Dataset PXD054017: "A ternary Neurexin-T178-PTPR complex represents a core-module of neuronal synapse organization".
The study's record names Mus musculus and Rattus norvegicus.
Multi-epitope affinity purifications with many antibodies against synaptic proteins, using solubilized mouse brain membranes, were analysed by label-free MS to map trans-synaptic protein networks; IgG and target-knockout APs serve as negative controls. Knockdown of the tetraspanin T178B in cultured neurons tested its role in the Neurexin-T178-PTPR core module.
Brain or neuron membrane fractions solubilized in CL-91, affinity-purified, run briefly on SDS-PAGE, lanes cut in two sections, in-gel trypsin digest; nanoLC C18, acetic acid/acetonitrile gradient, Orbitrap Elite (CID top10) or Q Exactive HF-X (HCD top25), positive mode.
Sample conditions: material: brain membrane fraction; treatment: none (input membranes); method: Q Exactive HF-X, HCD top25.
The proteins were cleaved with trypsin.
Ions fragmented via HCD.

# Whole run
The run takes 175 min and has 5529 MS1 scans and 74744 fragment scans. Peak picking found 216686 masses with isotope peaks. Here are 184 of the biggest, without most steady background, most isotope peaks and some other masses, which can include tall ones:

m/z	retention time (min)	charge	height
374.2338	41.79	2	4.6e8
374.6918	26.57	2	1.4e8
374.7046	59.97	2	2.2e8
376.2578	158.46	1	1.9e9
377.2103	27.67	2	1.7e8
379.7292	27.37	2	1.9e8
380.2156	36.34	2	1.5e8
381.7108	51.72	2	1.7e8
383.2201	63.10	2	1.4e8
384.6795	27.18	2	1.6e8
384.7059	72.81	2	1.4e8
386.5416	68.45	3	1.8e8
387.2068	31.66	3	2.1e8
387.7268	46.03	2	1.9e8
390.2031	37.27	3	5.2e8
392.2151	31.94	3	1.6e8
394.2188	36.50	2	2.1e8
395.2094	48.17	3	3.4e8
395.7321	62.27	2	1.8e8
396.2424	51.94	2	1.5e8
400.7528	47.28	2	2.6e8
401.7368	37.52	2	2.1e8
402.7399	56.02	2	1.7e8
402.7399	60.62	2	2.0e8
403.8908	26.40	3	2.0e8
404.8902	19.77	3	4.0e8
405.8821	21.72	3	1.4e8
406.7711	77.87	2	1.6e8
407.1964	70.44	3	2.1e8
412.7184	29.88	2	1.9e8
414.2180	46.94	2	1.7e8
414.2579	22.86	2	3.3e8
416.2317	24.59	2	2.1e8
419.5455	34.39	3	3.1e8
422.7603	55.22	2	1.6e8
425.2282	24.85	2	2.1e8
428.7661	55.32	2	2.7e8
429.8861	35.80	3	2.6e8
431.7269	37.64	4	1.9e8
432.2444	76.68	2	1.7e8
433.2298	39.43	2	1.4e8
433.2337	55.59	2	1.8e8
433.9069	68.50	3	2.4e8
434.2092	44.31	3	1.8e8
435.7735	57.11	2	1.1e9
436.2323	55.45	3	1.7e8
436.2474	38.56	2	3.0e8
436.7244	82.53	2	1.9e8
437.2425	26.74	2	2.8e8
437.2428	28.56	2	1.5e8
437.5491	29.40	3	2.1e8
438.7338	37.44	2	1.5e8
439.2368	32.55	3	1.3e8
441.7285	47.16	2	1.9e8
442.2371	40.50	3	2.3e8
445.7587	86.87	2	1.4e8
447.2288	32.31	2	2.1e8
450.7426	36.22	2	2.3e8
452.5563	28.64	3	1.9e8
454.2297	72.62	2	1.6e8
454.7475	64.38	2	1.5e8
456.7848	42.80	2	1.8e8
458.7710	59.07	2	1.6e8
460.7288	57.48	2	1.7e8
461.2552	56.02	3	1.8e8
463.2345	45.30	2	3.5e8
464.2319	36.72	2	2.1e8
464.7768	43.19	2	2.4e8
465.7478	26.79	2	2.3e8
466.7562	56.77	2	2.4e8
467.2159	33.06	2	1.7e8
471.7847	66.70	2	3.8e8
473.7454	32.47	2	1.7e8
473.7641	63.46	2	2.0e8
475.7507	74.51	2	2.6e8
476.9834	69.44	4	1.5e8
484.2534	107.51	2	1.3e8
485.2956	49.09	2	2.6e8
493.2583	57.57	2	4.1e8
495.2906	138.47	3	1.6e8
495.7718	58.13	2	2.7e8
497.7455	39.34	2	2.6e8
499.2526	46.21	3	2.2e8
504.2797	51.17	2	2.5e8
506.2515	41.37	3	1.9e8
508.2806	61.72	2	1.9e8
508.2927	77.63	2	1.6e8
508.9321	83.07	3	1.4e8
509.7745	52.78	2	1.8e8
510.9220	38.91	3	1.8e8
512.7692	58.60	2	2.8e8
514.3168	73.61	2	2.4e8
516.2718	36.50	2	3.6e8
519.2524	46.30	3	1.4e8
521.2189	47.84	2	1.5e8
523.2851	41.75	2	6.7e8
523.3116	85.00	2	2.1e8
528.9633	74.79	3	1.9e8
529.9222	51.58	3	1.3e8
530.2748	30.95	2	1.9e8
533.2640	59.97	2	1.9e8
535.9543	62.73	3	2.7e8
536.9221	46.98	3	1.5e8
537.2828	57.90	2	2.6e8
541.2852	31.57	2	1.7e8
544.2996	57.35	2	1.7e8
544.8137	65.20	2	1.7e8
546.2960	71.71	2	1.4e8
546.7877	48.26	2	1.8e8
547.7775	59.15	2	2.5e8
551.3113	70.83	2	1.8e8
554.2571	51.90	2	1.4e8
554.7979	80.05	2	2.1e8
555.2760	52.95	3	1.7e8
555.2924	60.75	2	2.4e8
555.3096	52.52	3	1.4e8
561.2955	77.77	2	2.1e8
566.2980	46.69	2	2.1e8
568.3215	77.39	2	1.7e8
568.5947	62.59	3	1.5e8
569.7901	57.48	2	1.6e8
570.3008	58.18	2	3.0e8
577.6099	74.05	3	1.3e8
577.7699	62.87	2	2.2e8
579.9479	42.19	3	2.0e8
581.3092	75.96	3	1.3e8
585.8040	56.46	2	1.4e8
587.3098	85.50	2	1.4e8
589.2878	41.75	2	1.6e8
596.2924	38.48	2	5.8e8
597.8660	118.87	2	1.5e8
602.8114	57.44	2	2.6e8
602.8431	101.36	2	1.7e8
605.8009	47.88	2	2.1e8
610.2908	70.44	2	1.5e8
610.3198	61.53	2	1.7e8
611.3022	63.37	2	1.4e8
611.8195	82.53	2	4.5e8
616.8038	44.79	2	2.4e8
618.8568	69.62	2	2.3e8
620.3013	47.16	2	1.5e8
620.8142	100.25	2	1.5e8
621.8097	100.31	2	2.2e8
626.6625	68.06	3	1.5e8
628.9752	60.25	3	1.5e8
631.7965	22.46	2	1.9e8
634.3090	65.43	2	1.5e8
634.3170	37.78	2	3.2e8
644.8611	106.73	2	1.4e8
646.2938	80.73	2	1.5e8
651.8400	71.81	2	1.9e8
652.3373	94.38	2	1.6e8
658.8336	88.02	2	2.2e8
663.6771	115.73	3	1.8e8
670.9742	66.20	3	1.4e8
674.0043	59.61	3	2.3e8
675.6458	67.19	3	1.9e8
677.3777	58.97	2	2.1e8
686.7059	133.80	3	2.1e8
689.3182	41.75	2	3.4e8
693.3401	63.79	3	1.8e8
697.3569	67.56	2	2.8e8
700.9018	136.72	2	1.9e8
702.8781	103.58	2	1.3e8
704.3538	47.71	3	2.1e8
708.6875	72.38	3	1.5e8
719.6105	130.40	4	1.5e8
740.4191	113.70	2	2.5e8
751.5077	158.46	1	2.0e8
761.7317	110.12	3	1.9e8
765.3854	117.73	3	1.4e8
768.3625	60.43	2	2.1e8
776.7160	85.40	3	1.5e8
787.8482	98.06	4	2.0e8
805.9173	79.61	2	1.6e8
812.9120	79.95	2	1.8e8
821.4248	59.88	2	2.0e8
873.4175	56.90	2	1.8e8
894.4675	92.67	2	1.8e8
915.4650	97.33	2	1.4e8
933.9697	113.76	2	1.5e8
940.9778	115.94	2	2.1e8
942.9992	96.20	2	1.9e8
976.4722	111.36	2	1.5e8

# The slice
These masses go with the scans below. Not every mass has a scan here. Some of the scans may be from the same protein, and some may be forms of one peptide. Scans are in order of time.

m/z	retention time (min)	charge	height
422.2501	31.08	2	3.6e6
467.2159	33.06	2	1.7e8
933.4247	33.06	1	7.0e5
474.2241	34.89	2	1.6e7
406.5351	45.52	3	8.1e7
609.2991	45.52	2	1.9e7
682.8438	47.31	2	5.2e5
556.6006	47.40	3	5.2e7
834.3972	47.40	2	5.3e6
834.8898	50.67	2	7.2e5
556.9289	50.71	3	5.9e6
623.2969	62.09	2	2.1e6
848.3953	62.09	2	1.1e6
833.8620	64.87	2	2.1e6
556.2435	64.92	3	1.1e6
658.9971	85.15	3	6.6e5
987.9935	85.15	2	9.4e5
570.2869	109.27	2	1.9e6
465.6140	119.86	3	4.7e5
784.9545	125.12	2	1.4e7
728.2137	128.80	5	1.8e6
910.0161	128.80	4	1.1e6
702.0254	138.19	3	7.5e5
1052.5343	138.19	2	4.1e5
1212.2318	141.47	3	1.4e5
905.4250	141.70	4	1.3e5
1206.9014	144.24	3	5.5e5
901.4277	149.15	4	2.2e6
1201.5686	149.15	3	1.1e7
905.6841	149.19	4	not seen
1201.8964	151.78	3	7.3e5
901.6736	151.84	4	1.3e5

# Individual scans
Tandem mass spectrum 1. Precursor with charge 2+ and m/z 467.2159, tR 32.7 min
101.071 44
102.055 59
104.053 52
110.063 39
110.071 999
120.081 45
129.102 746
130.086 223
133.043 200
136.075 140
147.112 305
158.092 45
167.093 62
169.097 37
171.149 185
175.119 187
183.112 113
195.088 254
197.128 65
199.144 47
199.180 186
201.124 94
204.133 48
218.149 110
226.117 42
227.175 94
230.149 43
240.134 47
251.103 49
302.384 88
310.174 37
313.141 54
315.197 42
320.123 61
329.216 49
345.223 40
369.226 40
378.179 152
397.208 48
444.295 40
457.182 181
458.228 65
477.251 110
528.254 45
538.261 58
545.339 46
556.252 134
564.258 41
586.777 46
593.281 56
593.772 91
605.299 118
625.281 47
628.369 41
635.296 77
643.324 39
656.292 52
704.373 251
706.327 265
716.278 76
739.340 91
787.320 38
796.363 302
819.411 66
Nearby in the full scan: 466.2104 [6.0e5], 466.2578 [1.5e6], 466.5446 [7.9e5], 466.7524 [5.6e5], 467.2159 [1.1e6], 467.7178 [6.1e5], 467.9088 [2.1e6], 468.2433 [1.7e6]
Fragment ions: 147.112: y1, 218.149: y2, 378.179: y3, 477.251: y4, 739.340: y6, 796.363: y7, 195.088: b2, 457.182: b4, 556.252: b5, 716.278: b6, 787.320: b7, 129.102: y1-H2O, 130.086: y1-NH3, 201.124: y2-NH3, 167.093: a2, 528.254: a5, 320.123: int(GFD), 110.071: H immonium, 120.081: F immonium, 133.043: C(cam) immonium
Likeliest peptide: HGFDVC(cam)AK
Confidence in the match: 0.99
Protein: Solute carrier family 12 member 5 (Slc12a5, Q91V14)

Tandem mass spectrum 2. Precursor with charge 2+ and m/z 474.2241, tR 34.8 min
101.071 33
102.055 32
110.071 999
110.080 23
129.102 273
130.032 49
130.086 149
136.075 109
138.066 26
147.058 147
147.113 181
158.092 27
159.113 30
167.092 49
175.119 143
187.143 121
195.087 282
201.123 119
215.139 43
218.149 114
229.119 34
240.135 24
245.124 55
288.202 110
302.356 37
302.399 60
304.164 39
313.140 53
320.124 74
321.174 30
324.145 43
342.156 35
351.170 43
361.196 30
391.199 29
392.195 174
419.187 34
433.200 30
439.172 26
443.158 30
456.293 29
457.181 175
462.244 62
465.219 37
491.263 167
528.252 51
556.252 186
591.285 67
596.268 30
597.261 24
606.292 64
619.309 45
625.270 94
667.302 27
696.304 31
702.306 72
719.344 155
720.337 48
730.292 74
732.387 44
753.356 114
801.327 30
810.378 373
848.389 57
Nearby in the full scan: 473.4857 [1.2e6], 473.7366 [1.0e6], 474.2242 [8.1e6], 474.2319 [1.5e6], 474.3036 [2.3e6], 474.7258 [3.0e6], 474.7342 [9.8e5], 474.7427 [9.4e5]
Compared with scan 1, the neutral mass is about 14.02 Da heavier. Shared peaks include that scan's b2, b4, b5, y1 and y2. Shifted by that mass: that scan's b6 to 730.292, b7 to 801.327, y3 to 392.195, y4 to 491.263, y6 to 753.356.
Fragment ions: 147.113: y1, 218.149: y2, 392.195: y3, 491.263: y4, 606.292: y5, 753.356: y6, 810.378: y7, 195.087: b2, 342.156: b3, 457.181: b4, 556.252: b5, 730.292: b6, 801.327: b7, 129.102: y1-H2O, 130.086: y1-NH3, 201.123: y2-NH3, 324.145: b3-H2O, 439.172: b4-H2O, 167.092: a2, 528.252: a5, 702.306: a6, 465.219: precursor-H2O++, 320.124: int(GFD), 419.187: int(GFDV), 110.071: H immonium
Likeliest peptide: HGFDVC(pam)AK
Confidence in the match: 0.90
Protein: Solute carrier family 12 member 5 (Slc12a5, Q91V14)

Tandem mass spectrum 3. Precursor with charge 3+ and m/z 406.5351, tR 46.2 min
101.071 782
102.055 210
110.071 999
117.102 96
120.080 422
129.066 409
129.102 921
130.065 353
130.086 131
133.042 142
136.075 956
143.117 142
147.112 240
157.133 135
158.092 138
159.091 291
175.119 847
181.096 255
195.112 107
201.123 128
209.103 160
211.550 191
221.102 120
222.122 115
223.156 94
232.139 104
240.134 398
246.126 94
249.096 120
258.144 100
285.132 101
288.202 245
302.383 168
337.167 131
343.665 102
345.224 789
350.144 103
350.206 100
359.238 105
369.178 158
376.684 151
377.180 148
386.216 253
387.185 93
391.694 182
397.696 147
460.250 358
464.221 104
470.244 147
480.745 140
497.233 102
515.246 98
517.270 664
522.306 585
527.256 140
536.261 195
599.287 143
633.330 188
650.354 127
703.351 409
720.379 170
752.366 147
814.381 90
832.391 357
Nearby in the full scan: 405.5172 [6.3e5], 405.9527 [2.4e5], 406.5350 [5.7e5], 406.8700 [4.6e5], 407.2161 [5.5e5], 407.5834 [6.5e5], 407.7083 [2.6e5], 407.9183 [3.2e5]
Fragment ions: 175.119: y1, 288.202: y2, 345.224: y3, 460.250: y4, 517.270: y5, 703.351: y6, 832.391: y7, 480.745: y8++, 129.066: b2, 515.246: b5, 158.092: y1-NH3, 343.665: y6-NH3++, 814.381: y7-H2O, 536.261: y9-H2O++, 369.178: b4-NH3, 497.233: b5-H2O, 101.071: a2, 240.134: int(EK-H2O), 258.144: int(EK), 387.185: int(EKE), 102.055: E immonium, 159.091: W immonium
Likeliest peptide: GAEKEWGDGIR
Confidence in the match: 0.99
Protein: Solute carrier family 12 member 5 (Slc12a5, Q91V14) (or a close relative)

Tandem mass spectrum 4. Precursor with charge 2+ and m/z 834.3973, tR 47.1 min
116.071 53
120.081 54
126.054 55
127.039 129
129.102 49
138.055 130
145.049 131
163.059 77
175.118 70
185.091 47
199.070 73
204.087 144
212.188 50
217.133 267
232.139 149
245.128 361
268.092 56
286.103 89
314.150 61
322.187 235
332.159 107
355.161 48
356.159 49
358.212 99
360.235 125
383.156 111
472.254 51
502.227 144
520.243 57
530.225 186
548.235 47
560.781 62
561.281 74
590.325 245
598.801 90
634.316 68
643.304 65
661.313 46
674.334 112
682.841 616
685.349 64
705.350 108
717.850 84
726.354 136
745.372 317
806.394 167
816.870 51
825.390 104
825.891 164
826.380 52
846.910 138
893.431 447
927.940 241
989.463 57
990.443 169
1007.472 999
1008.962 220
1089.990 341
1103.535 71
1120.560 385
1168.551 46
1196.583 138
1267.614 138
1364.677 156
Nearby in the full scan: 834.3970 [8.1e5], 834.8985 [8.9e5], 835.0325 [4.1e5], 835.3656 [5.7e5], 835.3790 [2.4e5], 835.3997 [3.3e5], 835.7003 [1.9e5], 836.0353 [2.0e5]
Fragment ions: 175.118: y1, 232.139: y2, 360.235: y3, 590.325: y5, 705.350: y6, 806.394: y7, 893.431: y8, 1007.472: y9, 1120.560: y10, 560.781: y10++, 1267.614: y11, 634.316: y11++, 1364.677: y12, 682.841: y12++, 726.354: y13++, 548.235: b5, 661.313: b6, 472.254: y4-NH3, 989.463: y9-H2O, 990.443: y9-NH3, 1103.535: y10-NH3, 674.334: y12-NH3++, 717.850: y13-NH3++, 199.070: b2-H2O, 286.103: b3-H2O, 383.156: b4-H2O, 530.225: b5-H2O, 643.304: b6-H2O, 520.243: a5, 825.390: precursor-H2O++, 825.891: precursor-NH3++, 185.091: int(SP), 217.133: int(PF-CO), 245.128: int(PF), 314.150: int(SPF-H2O), 332.159: int(SPF), 358.212: int(PFI), 120.081: F immonium, 561.281: y10++ isotope, 826.380: precursor-NH3++ isotope
Likeliest peptide: ESSPFINSTDTEKGR
Confidence in the match: 0.99
Protein: Solute carrier family 12 member 5 (Slc12a5, Q91V14)

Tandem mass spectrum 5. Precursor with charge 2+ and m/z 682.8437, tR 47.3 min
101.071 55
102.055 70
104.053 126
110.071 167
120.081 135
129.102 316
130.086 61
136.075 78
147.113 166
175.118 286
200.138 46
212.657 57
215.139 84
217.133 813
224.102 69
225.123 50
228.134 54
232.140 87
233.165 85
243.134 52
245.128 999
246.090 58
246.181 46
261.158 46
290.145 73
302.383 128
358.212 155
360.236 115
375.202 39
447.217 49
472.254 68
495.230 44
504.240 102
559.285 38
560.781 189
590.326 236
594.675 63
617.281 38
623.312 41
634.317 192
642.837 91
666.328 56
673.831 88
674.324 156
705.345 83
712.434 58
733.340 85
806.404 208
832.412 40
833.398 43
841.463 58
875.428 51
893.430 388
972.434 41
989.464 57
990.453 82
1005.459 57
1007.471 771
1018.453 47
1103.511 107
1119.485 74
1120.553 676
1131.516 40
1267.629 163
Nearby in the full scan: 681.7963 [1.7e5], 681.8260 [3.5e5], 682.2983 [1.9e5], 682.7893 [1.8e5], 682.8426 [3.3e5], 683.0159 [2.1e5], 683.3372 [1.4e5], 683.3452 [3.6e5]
Relative to scan 4, this peptide measures about 303.11 Da lighter. Shared peaks include scan 4's y6, y7, y8, y9, y10, y10++, y11 and y11++. Shifted by that mass: scan 4's b5 to 245.128 (b2 here), b6 to 358.212 (b3 here).
Fragment ions: 175.118: y1, 232.140: y2, 360.236: y3, 590.326: y5, 705.345: y6, 806.404: y7, 893.430: y8, 447.217: y8++, 1007.471: y9, 504.240: y9++, 1120.553: y10, 560.781: y10++, 1267.629: y11, 634.317: y11++, 245.128: b2, 358.212: b3, 472.254: b4, 559.285: b5, 1005.459: b9, 875.428: y8-H2O, 989.464: y9-H2O, 990.453: y9-NH3, 495.230: y9-H2O++, 217.133: a2, 673.831: precursor-H2O++, 674.324: precursor-NH3++, 200.138: int(IN-CO), 228.134: int(IN), 233.165: int(FI-CO), 261.158: int(FI), 375.202: int(FIN), 102.055: E immonium, 120.081: F immonium
Likeliest peptide: PFINSTDTEKGR
Confidence in the match: 0.99
Protein: Solute carrier family 12 member 5 (Slc12a5, Q91V14)

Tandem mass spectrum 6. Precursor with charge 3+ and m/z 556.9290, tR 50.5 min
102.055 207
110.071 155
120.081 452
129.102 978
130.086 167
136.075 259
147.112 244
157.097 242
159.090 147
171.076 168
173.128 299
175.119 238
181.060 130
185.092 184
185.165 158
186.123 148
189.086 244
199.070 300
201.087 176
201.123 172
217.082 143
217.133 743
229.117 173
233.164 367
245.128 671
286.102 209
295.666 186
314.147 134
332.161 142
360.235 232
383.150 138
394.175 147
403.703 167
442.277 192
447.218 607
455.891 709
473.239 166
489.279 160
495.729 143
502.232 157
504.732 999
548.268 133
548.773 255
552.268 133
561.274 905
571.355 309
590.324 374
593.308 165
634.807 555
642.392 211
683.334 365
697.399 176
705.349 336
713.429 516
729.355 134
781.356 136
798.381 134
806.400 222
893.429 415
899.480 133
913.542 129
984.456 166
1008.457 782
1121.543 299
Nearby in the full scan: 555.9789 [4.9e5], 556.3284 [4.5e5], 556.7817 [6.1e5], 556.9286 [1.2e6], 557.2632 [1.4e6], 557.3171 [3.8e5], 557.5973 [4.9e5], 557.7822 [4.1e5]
Against scan 4, this peptide measures about 0.99 Da heavier. The peaks in common include scan 4's y1, y3, y5, y6, y7 and y8. Moved by the same mass, divided by the ion's charge: scan 4's y9 to 1008.457, y10 to 1121.543, y10++ to 561.274, y11++ to 634.807, y12++ to 683.334.
Fragment ions: 175.119: y1, 360.235: y3, 489.279: y4, 590.324: y5, 295.666: y5++, 705.349: y6, 806.400: y7, 403.703: y7++, 893.429: y8, 447.218: y8++, 1008.457: y9, 504.732: y9++, 1121.543: y10, 561.274: y10++, 634.807: y11++, 683.334: y12++, 455.891: y12+++, 217.082: b2, 495.729: y9-H2O++, 552.268: y10-H2O++, 199.070: b2-H2O, 286.102: b3-H2O, 102.055: a1, 189.086: a2, 157.097: int(SP-CO), 185.092: int(SP), 186.123: int(KG), 201.123: int(IN(deam)-CO), 217.133: int(PF-CO), 229.117: int(IN(deam)), 245.128: int(PF), 314.147: int(SPF-H2O), 332.161: int(SPF), 473.239: int(PFIN(deam)), 120.081: F immonium
Likeliest peptide: ESSPFIN(deam)STDTEKGR
Confidence in the match: 0.99
Protein: Solute carrier family 12 member 5 (Slc12a5, Q91V14)

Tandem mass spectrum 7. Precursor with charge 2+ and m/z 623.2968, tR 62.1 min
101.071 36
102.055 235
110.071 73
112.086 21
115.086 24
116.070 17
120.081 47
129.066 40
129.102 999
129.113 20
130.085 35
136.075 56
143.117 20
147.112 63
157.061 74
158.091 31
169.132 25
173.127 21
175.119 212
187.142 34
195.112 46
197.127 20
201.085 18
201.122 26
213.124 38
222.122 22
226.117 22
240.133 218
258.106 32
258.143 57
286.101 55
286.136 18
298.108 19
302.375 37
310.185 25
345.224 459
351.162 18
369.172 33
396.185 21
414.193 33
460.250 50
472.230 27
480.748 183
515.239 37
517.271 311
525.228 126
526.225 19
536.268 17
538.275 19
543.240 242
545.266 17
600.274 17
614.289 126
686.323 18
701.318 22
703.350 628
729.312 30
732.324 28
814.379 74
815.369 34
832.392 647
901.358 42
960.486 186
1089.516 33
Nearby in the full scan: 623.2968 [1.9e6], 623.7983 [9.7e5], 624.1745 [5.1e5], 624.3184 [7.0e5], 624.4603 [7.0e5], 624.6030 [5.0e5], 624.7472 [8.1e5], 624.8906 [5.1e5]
Relative to scan 3, the neutral mass is about 28.00 Da heavier. Recurring here: scan 3's y1, y3, y4, y5, y6, y7 and y8++. Shifted by that mass: that scan's b2 to 157.061, b5 to 543.240.
Fragment ions: 175.119: y1, 345.224: y3, 460.250: y4, 517.271: y5, 703.350: y6, 832.392: y7, 960.486: y8, 480.748: y8++, 545.266: y9++, 157.061: b2, 286.101: b3, 414.193: b4, 543.240: b5, 729.312: b6, 901.358: b8, 158.091: y1-NH3, 686.323: y6-NH3, 814.379: y7-H2O, 815.369: y7-NH3, 472.230: y8-NH3++, 536.268: y9-H2O++, 396.185: b4-H2O, 525.228: b5-H2O, 129.066: a2, 258.106: a3, 515.239: a5, 701.318: a6, 614.289: precursor-H2O++, 201.085: int(AE), 240.133: int(EK-H2O), 258.143: int(EK), 286.136: int(DGI), 102.055: E immonium, 112.086: R-NH3 immonium, 129.113: R immonium, 526.225: b5-H2O isotope
Likeliest peptide: (fo)-GAEKEWGDGIR
Confidence in the match: 0.85
Protein: Solute carrier family 12 member 5 (Slc12a5, Q91V14) (or a close relative)

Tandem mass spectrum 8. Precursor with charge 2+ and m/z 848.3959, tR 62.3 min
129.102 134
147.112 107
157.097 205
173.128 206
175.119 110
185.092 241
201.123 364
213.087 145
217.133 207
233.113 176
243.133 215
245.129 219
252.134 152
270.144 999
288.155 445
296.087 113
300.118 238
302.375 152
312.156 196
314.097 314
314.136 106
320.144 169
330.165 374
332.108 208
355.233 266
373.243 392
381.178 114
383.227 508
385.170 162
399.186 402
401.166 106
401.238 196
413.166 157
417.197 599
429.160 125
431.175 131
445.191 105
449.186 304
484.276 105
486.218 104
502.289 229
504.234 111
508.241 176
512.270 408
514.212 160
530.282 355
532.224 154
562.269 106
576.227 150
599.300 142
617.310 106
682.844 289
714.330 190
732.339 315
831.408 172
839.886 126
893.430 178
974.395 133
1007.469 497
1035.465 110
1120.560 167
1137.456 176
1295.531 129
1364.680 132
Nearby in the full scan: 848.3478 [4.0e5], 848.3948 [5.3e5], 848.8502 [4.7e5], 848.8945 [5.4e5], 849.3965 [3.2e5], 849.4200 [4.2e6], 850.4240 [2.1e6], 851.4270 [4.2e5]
Fragment ions: 175.119: y1, 893.430: y8, 1007.469: y9, 504.234: y9++, 1120.560: y10, 1364.680: y12, 682.844: y12++, 332.108: b3, 429.160: b4, 576.227: b5, 314.097: b3-H2O, 401.166: a4, 839.886: precursor-NH3++
Likeliest peptide: ES(fo)SPFINSTDTEKGR
Confidence in the match: 0.15
Other possibilities: ESS(fo)PFINSTDTEKGR, 0.15; (fo)-ESSPFINSTDTEKGR, 0.10
Too few site-determining ions to place the modification firmly.
Protein: Solute carrier family 12 member 5 (Slc12a5, Q91V14), if the peptide is right

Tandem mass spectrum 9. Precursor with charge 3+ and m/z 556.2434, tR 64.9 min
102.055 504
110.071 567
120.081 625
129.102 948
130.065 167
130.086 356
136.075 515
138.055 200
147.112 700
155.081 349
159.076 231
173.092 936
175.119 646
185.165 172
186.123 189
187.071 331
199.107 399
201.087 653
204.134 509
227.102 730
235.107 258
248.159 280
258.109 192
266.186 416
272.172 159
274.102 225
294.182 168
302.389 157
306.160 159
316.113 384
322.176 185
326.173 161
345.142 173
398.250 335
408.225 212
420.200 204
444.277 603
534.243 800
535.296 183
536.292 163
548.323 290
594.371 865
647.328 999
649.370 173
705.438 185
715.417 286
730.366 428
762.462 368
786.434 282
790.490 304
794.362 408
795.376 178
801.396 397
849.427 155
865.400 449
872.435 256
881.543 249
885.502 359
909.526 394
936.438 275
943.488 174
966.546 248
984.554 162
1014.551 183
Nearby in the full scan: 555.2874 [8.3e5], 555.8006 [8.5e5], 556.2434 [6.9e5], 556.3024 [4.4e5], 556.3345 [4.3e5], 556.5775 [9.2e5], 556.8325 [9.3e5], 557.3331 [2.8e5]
Fragment ions: 175.119: y1, 306.160: y2, 420.200: y3, 534.243: y4, 647.328: y5, 794.362: y6, 865.400: y7, 936.438: y8, 201.087: b2, 316.113: b3, 730.366: y6-CH4SO, 801.396: y7-CH4SO, 872.435: y8-CH4SO, 943.488: y9-CH4SO, 173.092: a2, 258.109: int(GEA), 274.102: int(DAS), 345.142: int(ASGE), 102.055: E immonium, 795.376: y6 isotope
Likeliest peptide: AEDASGEAAAM(ox)LNNMR
Confidence in the match: 0.99
Protein: Solute carrier family 12 member 5 (Slc12a5, Q91V14)

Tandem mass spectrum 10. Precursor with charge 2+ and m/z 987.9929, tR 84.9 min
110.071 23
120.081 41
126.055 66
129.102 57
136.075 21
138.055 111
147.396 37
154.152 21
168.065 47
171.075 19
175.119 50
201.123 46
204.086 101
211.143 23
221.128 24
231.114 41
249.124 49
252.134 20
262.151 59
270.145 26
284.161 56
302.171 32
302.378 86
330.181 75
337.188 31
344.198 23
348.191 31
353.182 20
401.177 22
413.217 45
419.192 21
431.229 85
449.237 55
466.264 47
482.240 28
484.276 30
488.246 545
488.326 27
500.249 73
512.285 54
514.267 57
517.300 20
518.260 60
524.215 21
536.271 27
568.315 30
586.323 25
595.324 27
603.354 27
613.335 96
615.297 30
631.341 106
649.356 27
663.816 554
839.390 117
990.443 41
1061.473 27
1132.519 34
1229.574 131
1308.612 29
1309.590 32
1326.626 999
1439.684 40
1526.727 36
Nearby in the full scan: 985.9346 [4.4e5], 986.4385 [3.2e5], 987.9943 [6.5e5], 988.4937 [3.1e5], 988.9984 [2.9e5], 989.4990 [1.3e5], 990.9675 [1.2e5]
Fragment ions: 175.119: y1, 262.151: y2, 488.246: y4, 990.443: y10, 1061.473: y11, 1132.519: y12, 1229.574: y13, 615.297: y13++, 1326.626: y14, 663.816: y14++, 1526.727: y16, 249.124: b2, 348.191: b3, 449.237: b4, 536.271: b5, 649.356: b6, 1308.612: y14-H2O, 1309.590: y14-NH3, 231.114: b2-H2O, 330.181: b3-H2O, 431.229: b4-H2O, 518.260: b5-H2O, 631.341: b6-H2O, 221.128: a2, 201.123: int(TV), 211.143: int(LP), 284.161: int(TVT-H2O), 302.171: int(TVT), 337.188: int(PPAA), 120.081: F immonium
Likeliest peptide: FTVTSLPPAASAASADPESR
Confidence in the match: 0.99
Protein: Solute carrier family 12 member 5 (Slc12a5, Q91V14)

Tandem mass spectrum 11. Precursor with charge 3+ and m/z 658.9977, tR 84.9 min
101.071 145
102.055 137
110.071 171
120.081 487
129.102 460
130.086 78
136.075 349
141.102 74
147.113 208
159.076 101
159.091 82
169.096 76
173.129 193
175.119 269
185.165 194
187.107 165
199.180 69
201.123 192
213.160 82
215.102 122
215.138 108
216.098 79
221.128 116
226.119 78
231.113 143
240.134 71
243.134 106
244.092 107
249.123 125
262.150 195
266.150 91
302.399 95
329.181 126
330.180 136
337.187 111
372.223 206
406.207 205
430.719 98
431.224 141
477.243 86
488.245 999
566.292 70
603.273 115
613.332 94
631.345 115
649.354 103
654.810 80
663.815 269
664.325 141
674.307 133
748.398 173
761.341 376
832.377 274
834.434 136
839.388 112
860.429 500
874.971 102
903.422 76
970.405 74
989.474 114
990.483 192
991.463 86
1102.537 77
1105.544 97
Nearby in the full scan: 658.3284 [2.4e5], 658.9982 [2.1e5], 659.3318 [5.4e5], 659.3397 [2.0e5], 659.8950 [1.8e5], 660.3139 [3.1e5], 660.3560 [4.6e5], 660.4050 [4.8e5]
The same neutral mass as scan 10, at another charge and at about the same time. Shared peaks include that scan's b2, b6, y1, y2, y4 and y14++.
Fragment ions: 175.119: y1, 262.150: y2, 488.245: y4, 603.273: y5, 674.307: y6, 761.341: y7, 832.377: y8, 903.422: y9, 663.815: y14++, 249.123: b2, 649.354: b6, 654.810: y14-H2O++, 231.113: b2-H2O, 330.180: b3-H2O, 431.224: b4-H2O, 631.345: b6-H2O, 221.128: a2, 141.102: int(PA-CO), 159.076: int(AS), 169.096: int(PA), 173.129: int(TV-CO), 201.123: int(TV), 240.134: int(PAA), 266.150: int(PPA), 337.187: int(PPAA), 102.055: E immonium, 120.081: F immonium, 664.325: y14++ isotope
Likeliest peptide: FTVTSLPPAASAASADPESR
Confidence in the match: 0.99
Protein: Solute carrier family 12 member 5 (Slc12a5, Q91V14)

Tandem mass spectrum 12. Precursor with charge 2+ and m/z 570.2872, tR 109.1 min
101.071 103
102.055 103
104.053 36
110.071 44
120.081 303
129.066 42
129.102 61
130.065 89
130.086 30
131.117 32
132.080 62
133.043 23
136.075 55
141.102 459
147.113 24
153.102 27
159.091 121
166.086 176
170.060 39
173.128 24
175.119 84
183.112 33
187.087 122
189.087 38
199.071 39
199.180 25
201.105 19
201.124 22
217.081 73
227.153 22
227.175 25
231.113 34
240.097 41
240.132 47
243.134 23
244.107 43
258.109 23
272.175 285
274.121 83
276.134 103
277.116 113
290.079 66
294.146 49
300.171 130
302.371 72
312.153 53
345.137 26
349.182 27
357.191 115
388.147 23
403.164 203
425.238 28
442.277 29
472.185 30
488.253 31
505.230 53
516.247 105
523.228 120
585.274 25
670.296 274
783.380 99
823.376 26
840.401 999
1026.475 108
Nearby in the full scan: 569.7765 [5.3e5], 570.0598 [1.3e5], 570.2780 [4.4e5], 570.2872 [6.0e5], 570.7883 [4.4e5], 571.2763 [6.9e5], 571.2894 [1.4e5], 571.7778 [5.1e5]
Fragment ions: 175.119: y1, 349.182: y3, 523.228: y4, 670.296: y5, 783.380: y6, 840.401: y7, 1026.475: y8, 300.171: b2, 357.191: b3, 823.376: y7-NH3, 272.175: a2, 244.107: int(WG), 120.081: F immonium, 159.091: W immonium
Likeliest peptide: LWGLFC(pam)SSR
Confidence in the match: 0.90
Protein: Solute carrier family 12 member 5 (Slc12a5, Q91V14)

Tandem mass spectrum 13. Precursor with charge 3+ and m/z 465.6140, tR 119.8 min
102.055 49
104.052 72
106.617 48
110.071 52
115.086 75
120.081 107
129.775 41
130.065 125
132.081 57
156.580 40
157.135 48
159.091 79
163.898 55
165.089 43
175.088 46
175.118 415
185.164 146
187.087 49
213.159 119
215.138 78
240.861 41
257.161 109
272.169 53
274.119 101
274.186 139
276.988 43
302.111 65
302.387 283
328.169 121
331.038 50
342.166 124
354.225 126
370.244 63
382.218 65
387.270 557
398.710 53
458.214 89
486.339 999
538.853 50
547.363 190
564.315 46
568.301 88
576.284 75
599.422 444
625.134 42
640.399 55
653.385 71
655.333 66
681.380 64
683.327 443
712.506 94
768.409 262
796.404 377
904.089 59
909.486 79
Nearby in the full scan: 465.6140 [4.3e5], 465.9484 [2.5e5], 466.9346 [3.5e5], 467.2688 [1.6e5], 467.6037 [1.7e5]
Fragment ions: 175.118: y1, 274.186: y2, 387.270: y3, 486.339: y4, 599.422: y5, 712.506: y6, 547.363: y9++, 640.399: y10++, 302.111: b2, 458.214: b3, 683.327: b5, 342.166: b5++, 796.404: b6, 398.710: b6++, 909.486: b7, 257.161: y2-NH3, 370.244: y3-NH3, 538.853: y9-NH3++, 274.119: a2, 655.333: a5, 768.409: a6, 185.164: int(LV-CO), 213.159: int(LV), 382.218: int(RPQ), 568.301: int(WRPQ), 159.091: W immonium
Likeliest peptide: N(deam)WRPQLLVLVR
Confidence in the match: 0.98
Protein: Solute carrier family 12 member 5 (Slc12a5, Q91V14)

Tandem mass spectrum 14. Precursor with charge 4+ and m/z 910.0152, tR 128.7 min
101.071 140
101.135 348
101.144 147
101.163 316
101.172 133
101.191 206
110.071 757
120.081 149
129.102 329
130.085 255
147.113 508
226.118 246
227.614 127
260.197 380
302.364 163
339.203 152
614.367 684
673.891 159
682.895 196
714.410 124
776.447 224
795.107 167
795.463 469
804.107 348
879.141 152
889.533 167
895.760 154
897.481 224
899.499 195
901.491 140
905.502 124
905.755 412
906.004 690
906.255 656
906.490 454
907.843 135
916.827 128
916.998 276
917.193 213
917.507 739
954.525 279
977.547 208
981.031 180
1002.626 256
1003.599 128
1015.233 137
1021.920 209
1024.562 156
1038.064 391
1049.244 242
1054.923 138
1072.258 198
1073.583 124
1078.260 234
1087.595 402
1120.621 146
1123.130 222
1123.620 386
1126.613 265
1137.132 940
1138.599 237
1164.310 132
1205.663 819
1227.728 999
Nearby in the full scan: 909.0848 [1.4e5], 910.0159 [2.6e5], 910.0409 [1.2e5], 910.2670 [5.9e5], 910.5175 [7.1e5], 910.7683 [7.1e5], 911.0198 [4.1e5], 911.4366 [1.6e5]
Fragment ions: 147.113: y1, 260.197: y2, 776.447: y7, 889.533: y8, 1002.626: y9, 1227.728: y11, 614.367: y11++, 682.895: y12++, 1024.562: y18++, 795.463: b13++, 916.998: b15++, 981.031: b16++, 1038.064: b17++, 1087.595: b18++, 1137.132: b19++, 1205.663: b20++, 804.107: b20+++, 879.141: b22+++, 916.827: b23+++, 954.525: b24+++, 1054.923: b27+++, 1126.613: b29+++, 1164.310: b30+++, 129.102: y1-H2O, 130.085: y1-NH3, 673.891: y12-H2O++, 905.502: precursor-H2O++++, 905.755: precursor-NH3++++, 226.118: int(PQ), 339.203: int(PQL), 101.071: Q immonium, 110.071: H immonium, 906.004: precursor-NH3++++ isotope, 906.255: precursor-NH3++++ 2nd isotope
Likeliest peptide: NWRPQLLVLVRVDQDQNVVHPQLLSLTSQLK
Confidence in the match: 0.90
Protein: Solute carrier family 12 member 5 (Slc12a5, Q91V14)

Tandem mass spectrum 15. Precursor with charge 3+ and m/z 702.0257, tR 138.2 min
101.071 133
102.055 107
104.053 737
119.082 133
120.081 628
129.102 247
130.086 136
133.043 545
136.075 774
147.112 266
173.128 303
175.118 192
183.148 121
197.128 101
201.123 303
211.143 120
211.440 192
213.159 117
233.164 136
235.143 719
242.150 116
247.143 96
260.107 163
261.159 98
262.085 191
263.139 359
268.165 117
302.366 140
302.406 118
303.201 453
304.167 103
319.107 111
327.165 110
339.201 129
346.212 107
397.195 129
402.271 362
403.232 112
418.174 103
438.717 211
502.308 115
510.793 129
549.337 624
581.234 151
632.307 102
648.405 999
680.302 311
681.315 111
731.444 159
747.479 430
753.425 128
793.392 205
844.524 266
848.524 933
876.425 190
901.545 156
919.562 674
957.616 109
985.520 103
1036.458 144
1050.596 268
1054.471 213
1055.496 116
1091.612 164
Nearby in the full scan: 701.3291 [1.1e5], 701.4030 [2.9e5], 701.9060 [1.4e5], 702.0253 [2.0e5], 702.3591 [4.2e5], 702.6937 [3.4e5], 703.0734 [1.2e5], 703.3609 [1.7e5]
Fragment ions: 147.112: y1, 303.201: y3, 402.271: y4, 549.337: y5, 648.405: y6, 747.479: y7, 848.524: y8, 919.562: y9, 1050.596: y10, 263.139: b2, 581.234: b5, 680.302: b6, 793.392: b7, 1054.471: b9, 129.102: y1-H2O, 130.086: y1-NH3, 901.545: y9-H2O, 753.425: y14-H2O++, 876.425: b8-H2O, 1036.458: b9-H2O, 235.143: a2, 173.128: int(TV-CO), 201.123: int(TV), 213.159: int(VL), 247.143: int(VF), 260.107: int(C(cam)V), 262.085: int(TC(cam)), 304.167: int(FVG), 319.107: int(GTC(cam)), 346.212: int(VVF), 403.232: int(VFVG), 418.174: int(GTC(cam)V), 104.053: M immonium, 120.081: F immonium, 133.043: C(cam) immonium, 136.075: Y immonium, 681.315: b6 isotope
Likeliest peptide: VYGTC(cam)VLTC(cam)MATVVFVGVK
Confidence in the match: 0.99
Protein: Solute carrier family 12 member 5 (Slc12a5, Q91V14)

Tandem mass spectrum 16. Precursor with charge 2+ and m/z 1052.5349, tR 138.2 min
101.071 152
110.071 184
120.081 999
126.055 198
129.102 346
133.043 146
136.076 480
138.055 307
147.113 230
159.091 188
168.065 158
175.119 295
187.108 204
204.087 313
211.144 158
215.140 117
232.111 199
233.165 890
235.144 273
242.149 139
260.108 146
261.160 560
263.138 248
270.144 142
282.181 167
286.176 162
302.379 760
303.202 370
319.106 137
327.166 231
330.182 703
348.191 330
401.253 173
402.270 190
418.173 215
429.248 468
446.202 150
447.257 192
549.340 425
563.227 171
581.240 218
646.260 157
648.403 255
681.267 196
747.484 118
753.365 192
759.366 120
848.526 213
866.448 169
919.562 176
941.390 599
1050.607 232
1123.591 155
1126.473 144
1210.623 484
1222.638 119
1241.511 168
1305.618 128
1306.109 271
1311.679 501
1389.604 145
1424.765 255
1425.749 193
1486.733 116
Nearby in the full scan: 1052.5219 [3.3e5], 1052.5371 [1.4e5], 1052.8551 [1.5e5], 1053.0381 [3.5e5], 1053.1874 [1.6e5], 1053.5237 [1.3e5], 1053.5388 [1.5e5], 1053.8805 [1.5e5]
The same neutral mass as scan 15, at another charge and at about the same time. Recurring here: scan 15's y3, y4, y5, y6, y7, y8, y9 and y10.
Fragment ions: 147.113: y1, 303.202: y3, 402.270: y4, 549.340: y5, 648.403: y6, 747.484: y7, 848.526: y8, 919.562: y9, 1050.607: y10, 1210.623: y11, 1311.679: y12, 1424.765: y13, 263.138: b2, 581.240: b5, 129.102: y1-H2O, 286.176: y3-NH3, 563.227: b5-H2O, 235.144: a2, 319.106: int(GTC(cam)), 418.173: int(GTC(cam)V), 447.257: int(TVVF), 120.081: F immonium, 133.043: C(cam) immonium, 136.076: Y immonium, 1425.749: y13 isotope
Likeliest peptide: VYGTC(cam)VLTC(cam)MATVVFVGVK
Confidence in the match: 0.99
Protein: Solute carrier family 12 member 5 (Slc12a5, Q91V14)

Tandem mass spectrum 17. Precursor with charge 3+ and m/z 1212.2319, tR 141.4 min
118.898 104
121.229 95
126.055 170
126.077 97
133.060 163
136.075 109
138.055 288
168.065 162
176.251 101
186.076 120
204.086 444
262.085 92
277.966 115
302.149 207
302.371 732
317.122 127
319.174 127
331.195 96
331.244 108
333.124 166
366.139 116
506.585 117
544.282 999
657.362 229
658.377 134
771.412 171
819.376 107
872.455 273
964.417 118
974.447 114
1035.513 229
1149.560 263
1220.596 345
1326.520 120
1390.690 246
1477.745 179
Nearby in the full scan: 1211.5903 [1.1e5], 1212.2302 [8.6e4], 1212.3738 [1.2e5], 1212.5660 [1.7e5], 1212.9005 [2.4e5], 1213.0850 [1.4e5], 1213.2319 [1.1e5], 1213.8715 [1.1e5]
Fragment ions: 319.174: y3, 544.282: y5, 657.362: y6, 771.412: y7, 872.455: y8, 1035.513: y9, 1149.560: y10, 1220.596: y11, 1390.690: y13, 1477.745: y14, 262.085: b2, 333.124: b3, 302.149: y3-NH3, 136.075: Y immonium
Likeliest peptide: NM(ox)ALFEEEMDTSPM(ox)VSSLLSGLANYTNLPQGSR
Confidence in the match: 0.35
Other possibilities: NM(ox)ALFEEEM(ox)DTSPMVSSLLSGLANYTNLPQGSR, 0.35; NMALFEEEM(ox)DTSPM(ox)VSSLLSGLANYTNLPQGSR, 0.20
Too few site-determining ions to place the modification firmly.
Protein: Solute carrier family 12 member 5 (Slc12a5, Q91V14)

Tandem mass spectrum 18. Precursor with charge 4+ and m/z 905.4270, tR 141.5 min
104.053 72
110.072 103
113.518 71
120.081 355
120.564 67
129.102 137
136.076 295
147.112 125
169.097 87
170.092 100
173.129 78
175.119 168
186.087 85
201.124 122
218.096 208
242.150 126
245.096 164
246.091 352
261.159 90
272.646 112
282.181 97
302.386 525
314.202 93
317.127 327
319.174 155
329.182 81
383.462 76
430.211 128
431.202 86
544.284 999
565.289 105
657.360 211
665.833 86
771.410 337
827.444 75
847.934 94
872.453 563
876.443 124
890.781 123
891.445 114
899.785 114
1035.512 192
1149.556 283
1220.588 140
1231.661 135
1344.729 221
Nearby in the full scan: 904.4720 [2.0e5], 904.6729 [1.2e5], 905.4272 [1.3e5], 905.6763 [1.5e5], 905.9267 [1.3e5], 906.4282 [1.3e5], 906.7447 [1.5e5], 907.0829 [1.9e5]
Fragment ions: 175.119: y1, 319.174: y3, 544.284: y5, 272.646: y5++, 657.360: y6, 329.182: y6++, 771.410: y7, 872.453: y8, 1035.512: y9, 1149.556: y10, 1220.588: y11, 246.091: b2, 317.127: b3, 430.211: b4, 218.096: a2, 173.129: int(SL-CO), 186.087: int(AN), 201.124: int(SL), 242.150: int(GLA), 261.159: int(LF), 314.202: int(SLL), 104.053: M immonium, 120.081: F immonium, 136.076: Y immonium
Likeliest peptide: NMALFEEEM(ox)DTSPMVSSLLSGLANYTNLPQGSR
Confidence in the match: 0.45
Other possibilities: NMALFEEEMDTSPM(ox)VSSLLSGLANYTNLPQGSR, 0.40
Too few site-determining ions to place the modification firmly.
Protein: Solute carrier family 12 member 5 (Slc12a5, Q91V14)

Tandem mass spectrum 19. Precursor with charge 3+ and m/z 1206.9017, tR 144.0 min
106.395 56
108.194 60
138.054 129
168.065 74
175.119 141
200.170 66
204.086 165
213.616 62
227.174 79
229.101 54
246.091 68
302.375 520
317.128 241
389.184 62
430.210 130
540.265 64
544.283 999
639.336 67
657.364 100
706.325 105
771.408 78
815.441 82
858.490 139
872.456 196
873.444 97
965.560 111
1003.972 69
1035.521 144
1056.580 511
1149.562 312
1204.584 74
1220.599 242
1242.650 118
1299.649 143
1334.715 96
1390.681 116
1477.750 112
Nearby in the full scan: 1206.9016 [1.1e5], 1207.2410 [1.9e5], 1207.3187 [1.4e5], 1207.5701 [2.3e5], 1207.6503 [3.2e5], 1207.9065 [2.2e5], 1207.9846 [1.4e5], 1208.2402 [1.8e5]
Fragment ions: 175.119: y1, 544.283: y5, 657.364: y6, 771.408: y7, 872.456: y8, 1035.521: y9, 1149.562: y10, 1220.599: y11, 1477.750: y14, 246.091: b2, 317.128: b3, 430.210: b4, 706.325: b6, 227.174: int(LL), 873.444: y8 isotope
Likeliest peptide: NMALFEEEMDTSPM(ox)VSSLLSGLANYTNLPQGSR
Confidence in the match: 0.45
Other possibilities: NMALFEEEM(ox)DTSPMVSSLLSGLANYTNLPQGSR, 0.45
Too few site-determining ions to place the modification firmly.
Protein: Solute carrier family 12 member 5 (Slc12a5, Q91V14)

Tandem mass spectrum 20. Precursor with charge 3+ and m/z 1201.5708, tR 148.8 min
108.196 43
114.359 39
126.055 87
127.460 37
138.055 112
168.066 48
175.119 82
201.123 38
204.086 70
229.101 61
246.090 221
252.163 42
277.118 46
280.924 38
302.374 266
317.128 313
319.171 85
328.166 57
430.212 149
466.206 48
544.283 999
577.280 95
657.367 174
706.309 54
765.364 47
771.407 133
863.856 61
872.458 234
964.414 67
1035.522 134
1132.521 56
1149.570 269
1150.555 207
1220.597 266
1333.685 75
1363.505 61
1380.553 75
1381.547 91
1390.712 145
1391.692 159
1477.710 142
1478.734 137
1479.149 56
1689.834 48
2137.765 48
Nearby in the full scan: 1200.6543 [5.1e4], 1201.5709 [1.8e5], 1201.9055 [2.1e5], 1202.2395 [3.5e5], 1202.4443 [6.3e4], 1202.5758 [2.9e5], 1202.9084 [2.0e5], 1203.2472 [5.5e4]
Fragment ions: 175.119: y1, 319.171: y3, 544.283: y5, 657.367: y6, 771.407: y7, 872.458: y8, 1035.522: y9, 1149.570: y10, 1220.597: y11, 1333.685: y12, 1390.712: y13, 246.090: b2, 317.128: b3, 430.212: b4, 577.280: b5, 964.414: b8, 1380.553: b12-H2O, 201.123: int(SL), 229.101: int(PM), 277.118: int(FE), 328.166: int(PMV), 1150.555: y10 isotope, 1381.547: b12-H2O isotope, 1391.692: y13 isotope
Likeliest peptide: NMALFEEEMDTSPMVSSLLSGLANYTNLPQGSR
Confidence in the match: 0.99
Protein: Solute carrier family 12 member 5 (Slc12a5, Q91V14)

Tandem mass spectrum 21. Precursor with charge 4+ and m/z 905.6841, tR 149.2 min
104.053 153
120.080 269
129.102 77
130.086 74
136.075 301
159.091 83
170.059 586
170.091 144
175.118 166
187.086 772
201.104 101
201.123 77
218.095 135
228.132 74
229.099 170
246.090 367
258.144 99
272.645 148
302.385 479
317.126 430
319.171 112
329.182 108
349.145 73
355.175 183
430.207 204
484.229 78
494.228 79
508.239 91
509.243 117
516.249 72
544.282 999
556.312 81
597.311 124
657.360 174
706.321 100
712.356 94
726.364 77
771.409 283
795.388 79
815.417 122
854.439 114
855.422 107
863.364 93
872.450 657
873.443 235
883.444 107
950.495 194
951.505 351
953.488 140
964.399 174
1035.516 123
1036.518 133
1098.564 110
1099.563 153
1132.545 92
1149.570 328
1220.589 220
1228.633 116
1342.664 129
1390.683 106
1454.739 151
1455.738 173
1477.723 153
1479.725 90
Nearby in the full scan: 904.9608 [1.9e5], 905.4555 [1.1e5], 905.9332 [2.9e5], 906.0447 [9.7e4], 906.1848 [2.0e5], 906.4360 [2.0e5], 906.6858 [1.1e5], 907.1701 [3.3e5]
Fragment ions: 175.118: y1, 319.171: y3, 544.282: y5, 272.645: y5++, 657.360: y6, 329.182: y6++, 771.409: y7, 872.450: y8, 1035.516: y9, 1149.570: y10, 1220.589: y11, 1390.683: y13, 1477.723: y14, 246.090: b2, 317.126: b3, 430.207: b4, 706.321: b6, 964.399: b8, 854.439: y8-H2O, 855.422: y8-NH3, 1132.545: y10-NH3, 218.095: a2, 201.123: int(SL), 228.132: int(NL), 258.144: int(LSG), 349.145: int(ANY), 104.053: M immonium, 120.080: F immonium, 136.075: Y immonium, 873.443: y8 isotope, 1036.518: y9 isotope
Likeliest peptide: NMALFEEEMDTSPM(ox)VSSLLSGLANYTNLPQGSR with an M+1 precursor
Confidence in the match: 0.50
Other possibilities: NMALFEEEM(ox)DTSPMVSSLLSGLANYTNLPQGSR with an M+1 precursor, 0.35; NMALFEEEMDTSP(ox)MVSSLLSGLANYTNLPQGSR with an M+1 precursor, 0.05
Too few site-determining ions to place the modification firmly.
Protein: Solute carrier family 12 member 5 (Slc12a5, Q91V14)

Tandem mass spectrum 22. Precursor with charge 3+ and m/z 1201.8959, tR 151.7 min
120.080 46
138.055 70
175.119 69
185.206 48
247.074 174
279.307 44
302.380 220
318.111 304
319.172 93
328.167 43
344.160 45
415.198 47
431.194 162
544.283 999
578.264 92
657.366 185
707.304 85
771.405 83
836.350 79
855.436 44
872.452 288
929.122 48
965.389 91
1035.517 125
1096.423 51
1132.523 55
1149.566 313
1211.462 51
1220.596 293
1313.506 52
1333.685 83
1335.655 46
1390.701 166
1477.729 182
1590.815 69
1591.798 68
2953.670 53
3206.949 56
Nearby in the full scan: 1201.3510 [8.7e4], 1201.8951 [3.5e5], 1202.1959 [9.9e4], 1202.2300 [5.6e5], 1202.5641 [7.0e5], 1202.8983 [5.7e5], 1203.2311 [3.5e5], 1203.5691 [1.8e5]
Against scan 20, this peptide measures about 0.98 Da heavier. Recurring here: scan 20's y6, y7, y8, y9, y10, y11, y12 and y13. Moved by the same mass: that scan's b3 to 318.111, b4 to 431.194, b5 to 578.264, b8 to 965.389.
Fragment ions: 175.119: y1, 319.172: y3, 544.283: y5, 657.366: y6, 771.405: y7, 872.452: y8, 1035.517: y9, 1149.566: y10, 1220.596: y11, 1333.685: y12, 1390.701: y13, 1477.729: y14, 1590.815: y15, 247.074: b2, 318.111: b3, 431.194: b4, 578.264: b5, 707.304: b6, 836.350: b7, 965.389: b8, 1096.423: b9, 1211.462: b10, 855.436: y8-NH3, 1132.523: y10-NH3, 328.167: int(PMV), 415.198: int(SPMV), 120.080: F immonium, 1591.798: y15 isotope
Likeliest peptide: N(deam)MALFEEEMDTSPMVSSLLSGLANYTNLPQGSR
Confidence in the match: 0.98
Protein: Solute carrier family 12 member 5 (Slc12a5, Q91V14)

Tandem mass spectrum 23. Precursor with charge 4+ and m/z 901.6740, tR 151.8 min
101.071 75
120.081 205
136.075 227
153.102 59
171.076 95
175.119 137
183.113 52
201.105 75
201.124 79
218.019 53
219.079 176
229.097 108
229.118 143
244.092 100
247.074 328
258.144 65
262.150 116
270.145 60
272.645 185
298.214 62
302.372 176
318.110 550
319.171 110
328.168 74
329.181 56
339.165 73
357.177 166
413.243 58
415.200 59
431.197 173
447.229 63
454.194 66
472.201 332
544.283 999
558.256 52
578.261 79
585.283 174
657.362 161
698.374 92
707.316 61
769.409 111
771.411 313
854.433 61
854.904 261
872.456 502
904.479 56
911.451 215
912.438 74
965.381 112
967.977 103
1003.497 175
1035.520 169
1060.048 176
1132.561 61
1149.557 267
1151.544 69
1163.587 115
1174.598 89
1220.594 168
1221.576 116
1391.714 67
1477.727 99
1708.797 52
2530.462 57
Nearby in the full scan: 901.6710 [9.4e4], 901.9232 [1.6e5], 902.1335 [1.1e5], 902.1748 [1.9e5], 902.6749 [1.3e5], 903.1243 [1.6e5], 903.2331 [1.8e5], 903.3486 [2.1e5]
Same neutral mass as scan 22, in a different charge state and at about the same time. Recurring here: scan 22's y5, y6, y7, y8, y9, y10, y11 and y14.
Fragment ions: 175.119: y1, 262.150: y2, 319.171: y3, 447.229: y4, 544.283: y5, 272.645: y5++, 657.362: y6, 329.181: y6++, 771.411: y7, 872.456: y8, 1035.520: y9, 1149.557: y10, 1220.594: y11, 1477.727: y14, 247.074: b2, 318.110: b3, 431.197: b4, 578.261: b5, 965.381: b8, 854.433: y8-H2O, 219.079: a2, 183.113: int(SL-H2O), 201.105: int(PM-CO), 201.124: int(SL), 229.097: int(PM), 258.144: int(LSG), 328.168: int(PMV), 415.200: int(SPMV), 101.071: Q immonium, 120.081: F immonium, 136.075: Y immonium
Likeliest peptide: N(deam)MALFEEEMDTSPMVSSLLSGLANYTNLPQGSR
Confidence in the match: 0.98
Protein: Solute carrier family 12 member 5 (Slc12a5, Q91V14)

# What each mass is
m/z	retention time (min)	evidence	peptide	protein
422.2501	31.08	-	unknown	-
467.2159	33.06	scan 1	HGFDVC(cam)AK	Slc12a5
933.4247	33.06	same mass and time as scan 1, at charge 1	HGFDVC(cam)AK	Slc12a5
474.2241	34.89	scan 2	HGFDVC(pam)AK	Slc12a5
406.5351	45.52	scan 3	GAEKEWGDGIR	Slc12a5 (or a close relative)
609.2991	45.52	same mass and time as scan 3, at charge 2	GAEKEWGDGIR	Slc12a5 (or a close relative)
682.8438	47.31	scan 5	PFINSTDTEKGR	Slc12a5
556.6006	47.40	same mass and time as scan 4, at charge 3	ESSPFINSTDTEKGR	Slc12a5
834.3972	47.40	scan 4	ESSPFINSTDTEKGR	Slc12a5
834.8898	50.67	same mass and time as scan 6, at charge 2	ESSPFIN(deam)STDTEKGR	Slc12a5
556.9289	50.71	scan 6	ESSPFIN(deam)STDTEKGR	Slc12a5
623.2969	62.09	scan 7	(fo)-GAEKEWGDGIR	Slc12a5 (or a close relative)
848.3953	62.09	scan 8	ES(fo)SPFINSTDTEKGR (only a guess)	Slc12a5, if the peptide is right
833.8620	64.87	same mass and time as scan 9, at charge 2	AEDASGEAAAM(ox)LNNMR	Slc12a5
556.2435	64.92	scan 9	AEDASGEAAAM(ox)LNNMR	Slc12a5
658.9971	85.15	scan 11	FTVTSLPPAASAASADPESR	Slc12a5
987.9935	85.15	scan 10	FTVTSLPPAASAASADPESR	Slc12a5
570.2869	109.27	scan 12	LWGLFC(pam)SSR	Slc12a5
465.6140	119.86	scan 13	N(deam)WRPQLLVLVR	Slc12a5
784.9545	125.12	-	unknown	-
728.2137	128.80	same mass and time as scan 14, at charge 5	NWRPQLLVLVRVDQDQNVVHPQLLSLTSQLK	Slc12a5
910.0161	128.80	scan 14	NWRPQLLVLVRVDQDQNVVHPQLLSLTSQLK	Slc12a5
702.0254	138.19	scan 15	VYGTC(cam)VLTC(cam)MATVVFVGVK	Slc12a5
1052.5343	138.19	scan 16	VYGTC(cam)VLTC(cam)MATVVFVGVK	Slc12a5
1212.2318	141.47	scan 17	NM(ox)ALFEEEMDTSPM(ox)VSSLLSGLANYTNLPQGSR (site uncertain)	Slc12a5
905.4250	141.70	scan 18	NMALFEEEM(ox)DTSPMVSSLLSGLANYTNLPQGSR (site uncertain)	Slc12a5
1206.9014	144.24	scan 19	NMALFEEEMDTSPM(ox)VSSLLSGLANYTNLPQGSR (site uncertain)	Slc12a5
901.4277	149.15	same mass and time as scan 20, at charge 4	NMALFEEEMDTSPMVSSLLSGLANYTNLPQGSR	Slc12a5
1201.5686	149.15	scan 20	NMALFEEEMDTSPMVSSLLSGLANYTNLPQGSR	Slc12a5
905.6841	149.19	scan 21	NMALFEEEMDTSPM(ox)VSSLLSGLANYTNLPQGSR with an M+1 precursor (site uncertain)	Slc12a5
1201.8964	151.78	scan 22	N(deam)MALFEEEMDTSPMVSSLLSGLANYTNLPQGSR	Slc12a5
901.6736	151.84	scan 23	N(deam)MALFEEEMDTSPMVSSLLSGLANYTNLPQGSR	Slc12a5

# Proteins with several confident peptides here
- Scans 1, 2, 3, 4, 5, 6, 7, 9, 10, 11, 12, 13, 14, 15, 16, 17, 18, 19, 20, 21, 22 and 23: 11 peptides of Solute carrier family 12 member 5 (Slc12a5, Q91V14). These scans cover residues 5-24, 47-61, 67-99, 239-273, 320-327, 340-348, 659-669 and 692-722 of its 1138 residues. 1 of the peptides could also come from a close relative. Scan 8 may belong here too.